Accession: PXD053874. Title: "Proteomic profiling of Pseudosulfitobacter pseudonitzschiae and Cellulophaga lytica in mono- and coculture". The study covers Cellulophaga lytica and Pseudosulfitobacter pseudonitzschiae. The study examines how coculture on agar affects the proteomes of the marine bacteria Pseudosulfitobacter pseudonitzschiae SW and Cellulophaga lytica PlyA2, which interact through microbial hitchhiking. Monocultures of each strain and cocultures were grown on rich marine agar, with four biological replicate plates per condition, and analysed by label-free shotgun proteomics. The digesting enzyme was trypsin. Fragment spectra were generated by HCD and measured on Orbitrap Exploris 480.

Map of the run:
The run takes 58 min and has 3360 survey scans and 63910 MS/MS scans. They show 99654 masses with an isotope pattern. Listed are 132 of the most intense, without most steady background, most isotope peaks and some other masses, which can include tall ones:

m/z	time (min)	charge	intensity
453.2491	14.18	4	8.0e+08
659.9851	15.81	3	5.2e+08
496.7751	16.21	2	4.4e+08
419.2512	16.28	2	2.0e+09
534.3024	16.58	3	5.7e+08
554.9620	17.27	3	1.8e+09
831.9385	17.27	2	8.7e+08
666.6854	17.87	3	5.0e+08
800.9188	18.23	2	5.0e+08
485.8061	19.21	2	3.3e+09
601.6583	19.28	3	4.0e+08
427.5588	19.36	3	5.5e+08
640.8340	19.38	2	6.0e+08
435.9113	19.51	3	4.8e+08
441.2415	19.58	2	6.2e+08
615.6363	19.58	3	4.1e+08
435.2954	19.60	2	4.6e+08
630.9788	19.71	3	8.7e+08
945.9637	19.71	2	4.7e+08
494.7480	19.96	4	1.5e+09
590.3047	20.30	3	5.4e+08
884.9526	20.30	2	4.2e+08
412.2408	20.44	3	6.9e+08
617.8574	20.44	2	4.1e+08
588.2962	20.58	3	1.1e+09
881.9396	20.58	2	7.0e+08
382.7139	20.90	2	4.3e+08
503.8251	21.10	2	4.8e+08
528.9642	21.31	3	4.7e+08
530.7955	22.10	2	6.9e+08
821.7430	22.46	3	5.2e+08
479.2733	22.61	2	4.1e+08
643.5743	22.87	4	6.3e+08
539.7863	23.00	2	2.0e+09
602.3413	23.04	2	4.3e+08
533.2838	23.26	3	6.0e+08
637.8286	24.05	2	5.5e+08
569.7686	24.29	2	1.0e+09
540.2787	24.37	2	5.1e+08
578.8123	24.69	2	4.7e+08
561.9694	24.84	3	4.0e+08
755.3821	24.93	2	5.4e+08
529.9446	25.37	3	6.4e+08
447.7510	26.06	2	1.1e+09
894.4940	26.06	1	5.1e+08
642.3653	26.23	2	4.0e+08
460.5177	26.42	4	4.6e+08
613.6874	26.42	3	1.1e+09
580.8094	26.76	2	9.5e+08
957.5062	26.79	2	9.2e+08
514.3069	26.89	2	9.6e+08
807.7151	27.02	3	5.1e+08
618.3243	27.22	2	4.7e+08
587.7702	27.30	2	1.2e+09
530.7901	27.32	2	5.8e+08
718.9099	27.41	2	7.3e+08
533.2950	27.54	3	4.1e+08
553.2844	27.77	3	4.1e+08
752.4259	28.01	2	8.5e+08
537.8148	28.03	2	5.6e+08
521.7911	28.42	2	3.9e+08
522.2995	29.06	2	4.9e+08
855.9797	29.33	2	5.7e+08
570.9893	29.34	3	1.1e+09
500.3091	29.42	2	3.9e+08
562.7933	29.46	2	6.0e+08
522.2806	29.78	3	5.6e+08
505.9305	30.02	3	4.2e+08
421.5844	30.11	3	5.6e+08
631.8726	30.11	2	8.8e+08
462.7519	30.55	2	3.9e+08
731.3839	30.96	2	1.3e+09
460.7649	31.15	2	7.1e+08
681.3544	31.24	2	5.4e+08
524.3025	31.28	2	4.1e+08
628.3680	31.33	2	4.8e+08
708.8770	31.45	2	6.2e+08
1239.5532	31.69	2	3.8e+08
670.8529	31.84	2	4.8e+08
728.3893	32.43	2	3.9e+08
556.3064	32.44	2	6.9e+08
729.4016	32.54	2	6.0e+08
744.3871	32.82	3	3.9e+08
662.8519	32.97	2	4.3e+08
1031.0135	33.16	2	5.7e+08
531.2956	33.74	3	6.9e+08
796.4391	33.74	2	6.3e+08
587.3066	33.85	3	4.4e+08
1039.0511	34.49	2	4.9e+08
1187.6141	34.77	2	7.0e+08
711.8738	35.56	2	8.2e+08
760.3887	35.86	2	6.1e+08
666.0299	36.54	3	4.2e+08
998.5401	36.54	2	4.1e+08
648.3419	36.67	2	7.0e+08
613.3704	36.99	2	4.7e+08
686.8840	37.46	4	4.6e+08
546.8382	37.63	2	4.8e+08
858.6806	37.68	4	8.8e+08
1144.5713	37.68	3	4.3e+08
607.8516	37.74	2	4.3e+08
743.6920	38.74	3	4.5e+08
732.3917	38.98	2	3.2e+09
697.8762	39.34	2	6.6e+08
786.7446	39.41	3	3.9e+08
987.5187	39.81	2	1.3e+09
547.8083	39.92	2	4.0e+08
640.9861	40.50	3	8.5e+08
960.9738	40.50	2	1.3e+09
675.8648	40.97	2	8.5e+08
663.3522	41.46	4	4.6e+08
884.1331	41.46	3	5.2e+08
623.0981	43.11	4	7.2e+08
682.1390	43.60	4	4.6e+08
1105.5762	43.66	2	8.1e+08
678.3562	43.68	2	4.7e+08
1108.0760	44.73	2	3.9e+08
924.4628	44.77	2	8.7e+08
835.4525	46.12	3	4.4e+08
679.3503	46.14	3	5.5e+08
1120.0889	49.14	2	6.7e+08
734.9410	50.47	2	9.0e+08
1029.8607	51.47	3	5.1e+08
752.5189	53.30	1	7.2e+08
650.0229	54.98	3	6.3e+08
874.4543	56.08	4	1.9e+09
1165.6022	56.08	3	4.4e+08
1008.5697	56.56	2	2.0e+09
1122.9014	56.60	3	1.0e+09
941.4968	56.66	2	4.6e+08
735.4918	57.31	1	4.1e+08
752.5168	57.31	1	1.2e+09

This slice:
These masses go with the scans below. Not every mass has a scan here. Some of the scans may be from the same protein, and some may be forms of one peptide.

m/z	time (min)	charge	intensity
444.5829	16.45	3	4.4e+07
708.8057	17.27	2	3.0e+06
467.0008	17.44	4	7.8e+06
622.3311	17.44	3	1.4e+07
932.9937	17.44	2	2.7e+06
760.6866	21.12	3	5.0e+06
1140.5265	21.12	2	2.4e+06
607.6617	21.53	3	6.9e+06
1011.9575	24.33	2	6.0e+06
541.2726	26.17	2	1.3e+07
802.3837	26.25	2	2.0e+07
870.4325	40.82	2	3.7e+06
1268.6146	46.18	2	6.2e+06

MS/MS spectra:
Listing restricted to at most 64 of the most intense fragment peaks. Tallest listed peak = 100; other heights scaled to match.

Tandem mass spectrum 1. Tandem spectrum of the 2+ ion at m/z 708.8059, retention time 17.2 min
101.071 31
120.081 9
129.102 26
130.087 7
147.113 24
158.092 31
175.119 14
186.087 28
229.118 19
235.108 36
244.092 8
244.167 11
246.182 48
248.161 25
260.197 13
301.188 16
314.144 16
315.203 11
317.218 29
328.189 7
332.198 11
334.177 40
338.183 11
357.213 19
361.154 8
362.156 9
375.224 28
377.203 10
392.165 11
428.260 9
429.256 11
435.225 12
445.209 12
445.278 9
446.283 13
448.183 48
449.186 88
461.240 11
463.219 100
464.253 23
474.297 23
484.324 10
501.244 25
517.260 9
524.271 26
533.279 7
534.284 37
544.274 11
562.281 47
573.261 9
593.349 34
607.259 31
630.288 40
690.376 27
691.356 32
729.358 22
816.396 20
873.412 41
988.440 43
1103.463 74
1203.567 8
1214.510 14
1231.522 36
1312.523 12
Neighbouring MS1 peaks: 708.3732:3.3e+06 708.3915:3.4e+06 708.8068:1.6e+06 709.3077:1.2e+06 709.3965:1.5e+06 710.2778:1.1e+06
Ions assigned: {"y1 +R": 175.119, "y2 +Y": 338.183, "y3 +Y": 501.244, "y4 +E": 630.288, "y5 +V": 729.358, "y6 +S": 816.396, "y7 +G": 873.412, "y8 +D": 988.440, "y9 +D": 1103.463, "y10 +Q": 1231.522, "b2 +NA": 186.087, "b3 +Q": 314.144, "y10-H2O++": 607.259, "a2": 158.092, "immonium Q": 101.071}
Match: NAQDDGSVEYYR (firm)
Protein: histidine kinase (Celly_2692, F0RAE6)

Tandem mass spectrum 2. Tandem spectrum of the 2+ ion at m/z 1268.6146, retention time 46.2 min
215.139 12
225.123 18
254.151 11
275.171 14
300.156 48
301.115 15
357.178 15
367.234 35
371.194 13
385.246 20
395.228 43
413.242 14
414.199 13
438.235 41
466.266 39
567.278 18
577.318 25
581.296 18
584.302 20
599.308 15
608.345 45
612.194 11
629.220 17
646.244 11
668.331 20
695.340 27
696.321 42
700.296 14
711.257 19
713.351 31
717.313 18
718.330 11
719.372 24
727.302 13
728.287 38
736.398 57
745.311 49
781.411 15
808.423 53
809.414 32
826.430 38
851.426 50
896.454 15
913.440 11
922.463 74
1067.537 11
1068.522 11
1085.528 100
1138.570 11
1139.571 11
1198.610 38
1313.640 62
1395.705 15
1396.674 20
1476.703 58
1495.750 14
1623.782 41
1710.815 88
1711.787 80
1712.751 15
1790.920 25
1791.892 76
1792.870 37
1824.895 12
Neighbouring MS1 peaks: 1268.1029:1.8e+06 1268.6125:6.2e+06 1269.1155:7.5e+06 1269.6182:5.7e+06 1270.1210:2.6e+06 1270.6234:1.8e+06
Ions assigned: {"y2 +QK": 275.171, "y3 +Y": 438.235, "y5 +GL": 608.345, "y6 +Q": 736.398, "y7 +D": 851.426, "y8 +A": 922.463, "y9 +Y": 1085.528, "y10 +I": 1198.610, "y11 +D": 1313.640, "y12 +Y": 1476.703, "y13 +F": 1623.782, "y14 +S": 1710.815, "b3 +ELG": 300.156, "b4 +L": 413.242, "b6 +AD": 599.308, "b7 +N": 713.351, "b8 +I": 826.430, "y6-NH3": 719.372, "b2-H2O": 225.123, "b4-H2O": 395.228, "b5-H2O": 466.266, "b6-H2O": 581.296, "b7-H2O": 695.340, "b7-NH3": 696.321, "b8-H2O": 808.423, "b8-NH3": 809.414, "a2": 215.139, "a4": 385.246, "ADN internal": 301.115, "GLAD internal": 357.178, "LADN internal": 414.199}
Match: ELGLADNISFYDIYADQGLYQK (firm)
Protein: histidine kinase (Celly_2692, F0RAE6)

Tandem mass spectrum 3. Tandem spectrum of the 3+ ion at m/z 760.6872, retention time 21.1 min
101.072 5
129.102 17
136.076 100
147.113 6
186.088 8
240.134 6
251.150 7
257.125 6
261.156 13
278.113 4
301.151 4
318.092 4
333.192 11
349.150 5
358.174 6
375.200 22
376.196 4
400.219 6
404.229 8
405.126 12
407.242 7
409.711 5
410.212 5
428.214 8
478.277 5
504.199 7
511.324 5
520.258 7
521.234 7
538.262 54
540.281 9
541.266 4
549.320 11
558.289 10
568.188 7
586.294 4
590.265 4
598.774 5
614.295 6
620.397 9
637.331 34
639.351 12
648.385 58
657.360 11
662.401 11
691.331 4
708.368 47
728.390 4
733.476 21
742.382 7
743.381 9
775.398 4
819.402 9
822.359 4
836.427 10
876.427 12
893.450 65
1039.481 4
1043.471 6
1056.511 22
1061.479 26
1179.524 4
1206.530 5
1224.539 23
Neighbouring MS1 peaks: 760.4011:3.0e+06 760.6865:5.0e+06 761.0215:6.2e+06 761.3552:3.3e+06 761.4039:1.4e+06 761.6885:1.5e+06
Ions assigned: {"y1 +K": 147.113, "y2 +N": 261.156, "y3 +N": 375.200, "y4 +Y": 538.262, "y5 +V": 637.331, "y6 +A": 708.368, "y7 +Q": 836.427, "y8 +G": 893.450, "y9 +Y": 1056.511, "b5": 558.289, "b6 +V": 657.360, "b10": 1061.479, "b11 +Y": 1224.539, "b15++": 822.359, "y1-H2O": 129.102, "y3-NH3": 358.174, "y4-NH3": 521.234, "y7-NH3": 819.402, "y8-NH3": 876.427, "y9-NH3": 1039.481, "b2-H2O": 240.134, "b5-H2O": 540.281, "b5-NH3": 541.266, "b6-H2O": 639.351, "b10-H2O": 1043.471, "b11-H2O": 1206.530, "GQ internal": 186.088, "GQA internal": 257.125, "YN internal": 278.113, "SNV internal": 301.151, "SDD internal": 318.092, "YGQ internal": 349.150, "SNVV internal": 400.219, "SSDD internal": 405.126, "immonium Q": 101.072, "immonium Y": 136.076}
Match: EKSNVVSSDDYYGQAVYNNK (firm)
Protein: histidine kinase (Celly_2692, F0RAE6)

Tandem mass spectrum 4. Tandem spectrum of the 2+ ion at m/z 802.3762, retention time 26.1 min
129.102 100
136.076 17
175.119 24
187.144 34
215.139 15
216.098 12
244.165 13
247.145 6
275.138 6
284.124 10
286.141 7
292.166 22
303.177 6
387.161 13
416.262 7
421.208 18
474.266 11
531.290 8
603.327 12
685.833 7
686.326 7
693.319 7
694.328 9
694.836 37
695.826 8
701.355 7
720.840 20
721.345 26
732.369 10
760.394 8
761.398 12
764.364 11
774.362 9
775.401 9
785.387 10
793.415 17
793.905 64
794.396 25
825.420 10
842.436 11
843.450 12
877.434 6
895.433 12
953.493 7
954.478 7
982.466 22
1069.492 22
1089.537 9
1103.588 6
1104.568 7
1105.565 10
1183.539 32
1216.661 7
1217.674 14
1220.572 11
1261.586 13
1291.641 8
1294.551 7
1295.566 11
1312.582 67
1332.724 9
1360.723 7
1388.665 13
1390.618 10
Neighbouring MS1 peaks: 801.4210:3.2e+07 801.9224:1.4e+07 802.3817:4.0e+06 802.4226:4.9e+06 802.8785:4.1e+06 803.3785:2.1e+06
Ions assigned: {"y1 +R": 175.119, "y4 +WLE": 603.327, "y5 +E": 732.369, "y6 +Y": 895.433, "y7 +S": 982.466, "y8 +S": 1069.492, "y9 +N": 1183.539, "y10 +E": 1312.582, "y11++ +K": 720.840, "b2 +YK": 292.166, "b3 +E": 421.208, "y10-NH3": 1295.566, "b2-NH3": 275.138, "immonium Y": 136.076, "y11++ M+1": 721.345}
Match: YKENSSYEWLER (firm)
Protein: histidine kinase (Celly_2692, F0RAE6)

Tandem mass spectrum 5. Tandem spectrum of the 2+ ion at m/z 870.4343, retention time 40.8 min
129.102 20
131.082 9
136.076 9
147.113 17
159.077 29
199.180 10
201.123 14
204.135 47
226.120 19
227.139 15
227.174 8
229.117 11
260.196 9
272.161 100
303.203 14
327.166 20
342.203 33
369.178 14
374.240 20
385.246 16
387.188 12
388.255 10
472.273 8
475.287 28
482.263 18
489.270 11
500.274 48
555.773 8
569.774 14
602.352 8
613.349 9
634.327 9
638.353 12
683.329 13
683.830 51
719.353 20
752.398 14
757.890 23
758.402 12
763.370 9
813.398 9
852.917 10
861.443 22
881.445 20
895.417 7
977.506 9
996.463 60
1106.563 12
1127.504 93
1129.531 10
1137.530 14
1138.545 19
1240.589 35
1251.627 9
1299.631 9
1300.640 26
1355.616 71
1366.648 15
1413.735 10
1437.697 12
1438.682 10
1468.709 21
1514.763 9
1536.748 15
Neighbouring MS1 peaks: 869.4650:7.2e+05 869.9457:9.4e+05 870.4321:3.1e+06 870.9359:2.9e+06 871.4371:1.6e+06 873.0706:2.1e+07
Ions assigned: {"y1 +K": 147.113, "y2 +L": 260.196, "y3 +Q": 388.255, "y4 +S": 475.287, "y5 +Y": 638.353, "y6 +N": 752.398, "y7 +E": 881.445, "y8 +D": 996.463, "y9 +M": 1127.504, "y10 +I": 1240.589, "y11 +D": 1355.616, "y12 +L": 1468.709, "b2 +SA": 159.077, "b3 +L": 272.161, "b4 +L": 385.246, "b5 +D": 500.274, "y1-H2O": 129.102, "b5-H2O": 482.263, "a2": 131.082, "a5": 472.273, "LL-CO internal": 199.180, "LD-CO internal": 201.123, "LL internal": 227.174, "LD internal": 229.117, "LLD internal": 342.203, "immonium Y": 136.076}
Match: SALLDIMDENYSQLK (firm)
Protein: histidine kinase (Celly_2692, F0RAE6)

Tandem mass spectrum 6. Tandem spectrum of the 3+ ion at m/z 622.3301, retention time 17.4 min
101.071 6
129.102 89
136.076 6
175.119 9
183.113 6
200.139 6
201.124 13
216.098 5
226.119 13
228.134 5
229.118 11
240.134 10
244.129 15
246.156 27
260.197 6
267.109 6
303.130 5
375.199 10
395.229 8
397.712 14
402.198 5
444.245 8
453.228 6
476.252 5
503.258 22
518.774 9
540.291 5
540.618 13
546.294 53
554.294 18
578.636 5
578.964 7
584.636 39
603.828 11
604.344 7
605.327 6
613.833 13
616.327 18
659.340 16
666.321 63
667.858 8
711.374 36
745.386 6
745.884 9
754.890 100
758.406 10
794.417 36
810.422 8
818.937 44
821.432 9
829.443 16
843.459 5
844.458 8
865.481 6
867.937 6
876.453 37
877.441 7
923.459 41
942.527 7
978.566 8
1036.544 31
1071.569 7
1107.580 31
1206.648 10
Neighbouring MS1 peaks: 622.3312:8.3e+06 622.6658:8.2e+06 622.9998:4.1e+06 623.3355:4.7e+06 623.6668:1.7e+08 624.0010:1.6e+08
Ions assigned: {"y1 +R": 175.119, "y2 +A": 246.156, "y3 +E": 375.199, "y4 +Q": 503.258, "y5 +Y": 666.321, "y6 +K": 794.417, "y6++": 397.712, "y7 +E": 923.459, "y8 +L": 1036.544, "y8++": 518.774, "y9 +A": 1107.580, "y9++": 554.294, "y10 +V": 1206.648, "y10++": 603.828, "y11++ +Q": 667.858, "y12++ +S": 711.374, "y13++ +S": 754.890, "y14++ +K": 818.937, "y14+++": 546.294, "y15++ +D": 876.453, "y15+++": 584.636, "b2 +LD": 229.118, "b4 +KS": 444.245, "b6 +SQ": 659.340, "b7 +V": 758.406, "b8 +A": 829.443, "b9 +L": 942.527, "b10 +E": 1071.569, "b14++": 810.422, "y7-H2O++": 453.228, "y15-NH3++": 867.937, "a2": 201.124, "p-H2O+++": 616.327, "QV-CO internal": 200.139, "SQ internal": 216.098, "QV internal": 228.134, "DK internal": 244.129, "SSQ internal": 303.130, "SSQV internal": 402.198, "immonium Q": 101.071, "immonium Y": 136.076}
Match: LDKSSQVALEKYQEAR (firm)
Protein: histidine kinase (Celly_2692, F0RAE6)

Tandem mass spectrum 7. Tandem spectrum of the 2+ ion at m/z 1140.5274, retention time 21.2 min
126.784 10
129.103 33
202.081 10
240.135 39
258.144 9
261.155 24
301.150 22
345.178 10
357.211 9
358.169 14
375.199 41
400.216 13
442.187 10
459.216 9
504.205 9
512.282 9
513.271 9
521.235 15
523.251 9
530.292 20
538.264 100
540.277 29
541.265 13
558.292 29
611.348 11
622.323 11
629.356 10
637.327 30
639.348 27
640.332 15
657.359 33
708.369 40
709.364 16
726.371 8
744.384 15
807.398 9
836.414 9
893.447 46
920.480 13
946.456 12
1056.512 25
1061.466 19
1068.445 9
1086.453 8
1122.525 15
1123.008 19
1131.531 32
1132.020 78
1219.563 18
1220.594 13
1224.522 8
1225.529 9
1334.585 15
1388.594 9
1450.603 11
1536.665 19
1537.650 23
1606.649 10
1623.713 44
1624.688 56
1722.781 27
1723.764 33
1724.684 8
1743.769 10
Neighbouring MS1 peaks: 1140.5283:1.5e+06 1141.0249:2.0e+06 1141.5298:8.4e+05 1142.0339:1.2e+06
The same neutral mass as scan 3, at another charge and at about the same time. Shared peaks include scan 3's y2, y3, y4, y5, y6, y7, y8 and y9.
Ions assigned: {"y2 +NK": 261.155, "y3 +N": 375.199, "y4 +Y": 538.264, "y5 +V": 637.327, "y6 +A": 708.369, "y7 +Q": 836.414, "y8 +G": 893.447, "y9 +Y": 1056.512, "y10 +Y": 1219.563, "y11 +D": 1334.585, "y13 +SD": 1536.665, "y14 +S": 1623.713, "y15 +V": 1722.781, "b2 +EK": 258.144, "b3 +S": 345.178, "b4 +N": 459.216, "b5 +V": 558.292, "b6 +V": 657.359, "b7 +S": 744.384, "b9 +SD": 946.456, "b10 +D": 1061.466, "b11 +Y": 1224.522, "y1-H2O": 129.103, "y3-NH3": 358.169, "y4-NH3": 521.235, "y14-NH3": 1606.649, "b2-H2O": 240.135, "b4-NH3": 442.187, "b5-H2O": 540.277, "b5-NH3": 541.265, "b6-H2O": 639.348, "b6-NH3": 640.332, "b7-H2O": 726.371, "a5": 530.292, "p-H2O++": 1131.531, "p-NH3++": 1132.020, "SN internal": 202.081, "SNV internal": 301.150, "SNVV internal": 400.216, "b11 M+1": 1225.529}
Match: EKSNVVSSDDYYGQAVYNNK (firm)
Protein: histidine kinase (Celly_2692, F0RAE6)

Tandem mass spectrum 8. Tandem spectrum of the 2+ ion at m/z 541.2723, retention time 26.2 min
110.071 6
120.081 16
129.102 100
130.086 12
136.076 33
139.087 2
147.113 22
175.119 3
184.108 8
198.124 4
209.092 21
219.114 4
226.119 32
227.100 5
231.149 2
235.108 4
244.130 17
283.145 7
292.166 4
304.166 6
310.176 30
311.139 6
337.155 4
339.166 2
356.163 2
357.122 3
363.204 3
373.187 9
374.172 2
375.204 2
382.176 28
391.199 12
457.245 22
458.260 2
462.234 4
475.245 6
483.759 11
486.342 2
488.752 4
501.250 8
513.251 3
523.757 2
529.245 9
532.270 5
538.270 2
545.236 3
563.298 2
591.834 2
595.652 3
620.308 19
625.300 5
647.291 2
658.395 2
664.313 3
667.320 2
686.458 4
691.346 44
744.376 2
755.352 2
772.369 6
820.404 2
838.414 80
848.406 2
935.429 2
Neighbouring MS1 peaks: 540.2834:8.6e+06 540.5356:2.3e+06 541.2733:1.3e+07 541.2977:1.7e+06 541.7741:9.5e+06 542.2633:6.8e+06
Ions assigned: {"y1 +K": 147.113, "y2 +Y": 310.176, "y3 +F": 457.245, "y4 +Y": 620.308, "y5 +A": 691.346, "y6 +F": 838.414, "y7++ +K": 483.759, "b2 +DK": 244.130, "b3 +F": 391.199, "b4 +A": 462.234, "b5 +Y": 625.300, "b6 +F": 772.369, "b7 +Y": 935.429, "y1-H2O": 129.102, "y1-NH3": 130.086, "y2-H2O": 292.166, "y7-NH3++": 475.245, "b2-H2O": 226.119, "b2-NH3": 227.100, "b3-H2O": 373.187, "b3-NH3": 374.172, "a3": 363.204, "a6": 744.376, "p-H2O++": 532.270, "FA internal": 219.114, "AY internal": 235.108, "YF-CO internal": 283.145, "YF internal": 311.139, "FAY internal": 382.176, "FAYF internal": 529.245, "immonium F": 120.081, "immonium Y": 136.076}
Match: DKFAYFYK (firm)
Protein: histidine kinase (Celly_2692, F0RAE6)

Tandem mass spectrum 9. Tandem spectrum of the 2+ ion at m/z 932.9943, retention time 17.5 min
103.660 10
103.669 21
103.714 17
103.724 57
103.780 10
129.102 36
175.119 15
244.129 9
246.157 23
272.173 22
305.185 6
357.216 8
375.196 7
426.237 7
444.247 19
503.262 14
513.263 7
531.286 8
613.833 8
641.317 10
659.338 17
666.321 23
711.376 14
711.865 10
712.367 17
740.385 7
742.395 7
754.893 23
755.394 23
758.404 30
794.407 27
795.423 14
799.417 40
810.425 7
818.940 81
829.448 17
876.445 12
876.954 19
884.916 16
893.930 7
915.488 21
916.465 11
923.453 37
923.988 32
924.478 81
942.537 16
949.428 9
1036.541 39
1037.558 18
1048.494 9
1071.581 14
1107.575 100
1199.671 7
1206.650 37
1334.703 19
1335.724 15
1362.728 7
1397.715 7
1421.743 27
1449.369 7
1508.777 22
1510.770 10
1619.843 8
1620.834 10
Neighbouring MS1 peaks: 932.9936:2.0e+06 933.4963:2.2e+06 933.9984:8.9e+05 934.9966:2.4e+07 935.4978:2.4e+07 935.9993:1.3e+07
The same neutral mass as scan 6, at another charge and at about the same time. Shared peaks include that scan's y7, y8, y9, y10, y12++, y13++, y14++ and y15++.
Ions assigned: {"y1 +R": 175.119, "y2 +A": 246.157, "y3 +E": 375.196, "y4 +Q": 503.262, "y5 +Y": 666.321, "y6 +K": 794.407, "y7 +E": 923.453, "y8 +L": 1036.541, "y9 +A": 1107.575, "y10 +V": 1206.650, "y11 +Q": 1334.703, "y12 +S": 1421.743, "y12++": 711.376, "y13 +S": 1508.777, "y13++": 754.893, "y14++ +K": 818.940, "y15++ +D": 876.445, "b3 +LDK": 357.216, "b4 +S": 444.247, "b5 +S": 531.286, "b6 +Q": 659.338, "b7 +V": 758.404, "b8 +A": 829.448, "b9 +L": 942.537, "b10 +E": 1071.581, "b11 +K": 1199.671, "b12 +Y": 1362.728, "b14 +QE": 1619.843, "b14++": 810.425, "b4-H2O": 426.237, "b5-H2O": 513.263, "b6-H2O": 641.317, "b7-H2O": 740.385, "p-H2O++": 923.988, "p-NH3++": 924.478, "DK internal": 244.129, "y13++ M+1": 755.394, "y15++ M+1": 876.954, "b14 M+1": 1620.834}
Match: LDKSSQVALEKYQEAR (firm)
Protein: histidine kinase (Celly_2692, F0RAE6)

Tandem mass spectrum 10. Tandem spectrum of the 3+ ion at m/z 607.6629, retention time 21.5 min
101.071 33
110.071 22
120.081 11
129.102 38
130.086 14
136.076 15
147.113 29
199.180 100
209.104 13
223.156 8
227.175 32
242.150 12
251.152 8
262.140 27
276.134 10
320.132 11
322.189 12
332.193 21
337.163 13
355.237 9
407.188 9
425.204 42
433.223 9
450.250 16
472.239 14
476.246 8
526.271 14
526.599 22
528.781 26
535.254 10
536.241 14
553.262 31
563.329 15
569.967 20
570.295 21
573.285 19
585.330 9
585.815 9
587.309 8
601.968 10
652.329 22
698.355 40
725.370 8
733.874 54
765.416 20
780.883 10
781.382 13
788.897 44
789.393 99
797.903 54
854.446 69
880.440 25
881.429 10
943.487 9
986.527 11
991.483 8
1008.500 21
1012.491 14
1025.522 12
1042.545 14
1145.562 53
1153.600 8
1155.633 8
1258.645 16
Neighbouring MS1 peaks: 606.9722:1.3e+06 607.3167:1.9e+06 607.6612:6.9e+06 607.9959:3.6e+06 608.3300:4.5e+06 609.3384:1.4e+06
Ions assigned: {"y1 +K": 147.113, "y2 +D": 262.140, "y3 +Y": 425.204, "y4 +Q": 553.262, "y5 +V": 652.329, "y6 +L": 765.416, "y7 +D": 880.440, "y8 +Q": 1008.500, "y9 +H": 1145.562, "y9++": 573.285, "y10 +I": 1258.645, "y11++ +H": 698.355, "y12++ +A": 733.874, "y13++ +Q": 797.903, "y14++ +L": 854.446, "y14+++": 569.967, "b2 +IL": 227.175, "b3 +Q": 355.237, "b5 +AH": 563.329, "b9++": 528.781, "b10++ +L": 585.330, "y1-H2O": 129.102, "y1-NH3": 130.086, "y3-H2O": 407.188, "y4-H2O": 535.254, "y4-NH3": 536.241, "y8-NH3": 991.483, "y13-H2O++": 788.897, "y13-NH3++": 789.393, "a2": 199.180, "AH internal": 209.104, "HI-CO internal": 223.156, "LQ internal": 242.150, "HI internal": 251.152, "AHI internal": 322.189, "QAH internal": 337.163, "LQAH internal": 450.250, "immonium Q": 101.071, "immonium H": 110.071, "immonium Y": 136.076}
Match: ILQAHIHQDLVQYDK (firm)
Protein: histidine kinase (Celly_2692, F0RAE6)

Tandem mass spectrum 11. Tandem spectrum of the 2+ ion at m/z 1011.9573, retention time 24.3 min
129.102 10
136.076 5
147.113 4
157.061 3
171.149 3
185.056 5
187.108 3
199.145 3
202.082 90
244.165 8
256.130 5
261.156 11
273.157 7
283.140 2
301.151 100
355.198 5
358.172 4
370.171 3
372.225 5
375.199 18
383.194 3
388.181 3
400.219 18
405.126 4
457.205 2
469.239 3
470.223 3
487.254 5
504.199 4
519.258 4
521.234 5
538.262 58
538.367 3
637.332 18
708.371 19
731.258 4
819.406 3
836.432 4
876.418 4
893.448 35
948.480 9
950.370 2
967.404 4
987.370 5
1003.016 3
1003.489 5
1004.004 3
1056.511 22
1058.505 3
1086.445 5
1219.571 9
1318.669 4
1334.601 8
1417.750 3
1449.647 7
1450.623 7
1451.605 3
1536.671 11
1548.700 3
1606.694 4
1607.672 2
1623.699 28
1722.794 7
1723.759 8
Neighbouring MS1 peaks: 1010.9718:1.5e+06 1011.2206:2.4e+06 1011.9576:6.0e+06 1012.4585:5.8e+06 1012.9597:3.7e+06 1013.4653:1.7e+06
Against scan 3, the neutral mass is about 257.14 Da lighter. The peaks in common include that scan's y2, y3, y4, y5, y6, y7, y8 and y9. Moved by the same mass: that scan's b5 to 301.151 (b3 here), b6 to 400.219 (b4 here), b11 to 967.404 (b9 here).
Ions assigned: {"y1 +K": 147.113, "y2 +N": 261.156, "y3 +N": 375.199, "y4 +Y": 538.262, "y5 +V": 637.332, "y6 +A": 708.371, "y7 +Q": 836.432, "y8 +G": 893.448, "y9 +Y": 1056.511, "y10 +Y": 1219.571, "y11 +D": 1334.601, "y13 +SD": 1536.671, "y14 +S": 1623.699, "b2 +SN": 202.082, "b3 +V": 301.151, "b4 +V": 400.219, "b5 +S": 487.254, "b9": 967.404, "y1-H2O": 129.102, "y3-NH3": 358.172, "y4-NH3": 521.234, "y7-NH3": 819.406, "y8-NH3": 876.418, "b2-NH3": 185.056, "b3-H2O": 283.140, "b4-NH3": 383.194, "b5-H2O": 469.239, "b5-NH3": 470.223, "b9-NH3": 950.370, "a3": 273.157, "a4": 372.225, "VV-CO internal": 171.149, "VS internal": 187.108, "VV internal": 199.145, "SSDD internal": 405.126, "immonium Y": 136.076}
Match: SNVVSSDDYYGQAVYNNK (firm)
Protein: histidine kinase (Celly_2692, F0RAE6)

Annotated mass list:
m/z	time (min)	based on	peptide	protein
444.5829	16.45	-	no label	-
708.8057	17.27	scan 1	NAQDDGSVEYYR	histidine kinase (F0RAE6)
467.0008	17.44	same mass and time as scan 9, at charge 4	LDKSSQVALEKYQEAR	histidine kinase (F0RAE6)
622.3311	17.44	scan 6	LDKSSQVALEKYQEAR	histidine kinase (F0RAE6)
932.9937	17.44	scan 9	LDKSSQVALEKYQEAR	histidine kinase (F0RAE6)
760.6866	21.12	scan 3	EKSNVVSSDDYYGQAVYNNK	histidine kinase (F0RAE6)
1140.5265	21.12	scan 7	EKSNVVSSDDYYGQAVYNNK	histidine kinase (F0RAE6)
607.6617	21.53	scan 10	ILQAHIHQDLVQYDK	histidine kinase (F0RAE6)
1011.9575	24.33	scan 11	SNVVSSDDYYGQAVYNNK	histidine kinase (F0RAE6)
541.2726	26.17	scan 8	DKFAYFYK	histidine kinase (F0RAE6)
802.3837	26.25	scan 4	YKENSSYEWLER	histidine kinase (F0RAE6)
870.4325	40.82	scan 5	SALLDIMDENYSQLK	histidine kinase (F0RAE6)
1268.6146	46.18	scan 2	ELGLADNISFYDIYADQGLYQK	histidine kinase (F0RAE6)

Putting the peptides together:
- Scans 1, 2, 3, 4, 5, 6, 7, 8, 9, 10 and 11: 9 peptides of histidine kinase (Celly_2692, F0RAE6). These scans cover residues 68-75, 80-91, 101-127, 148-162, 176-197, 205-224 and 231-246 of its 676 residues.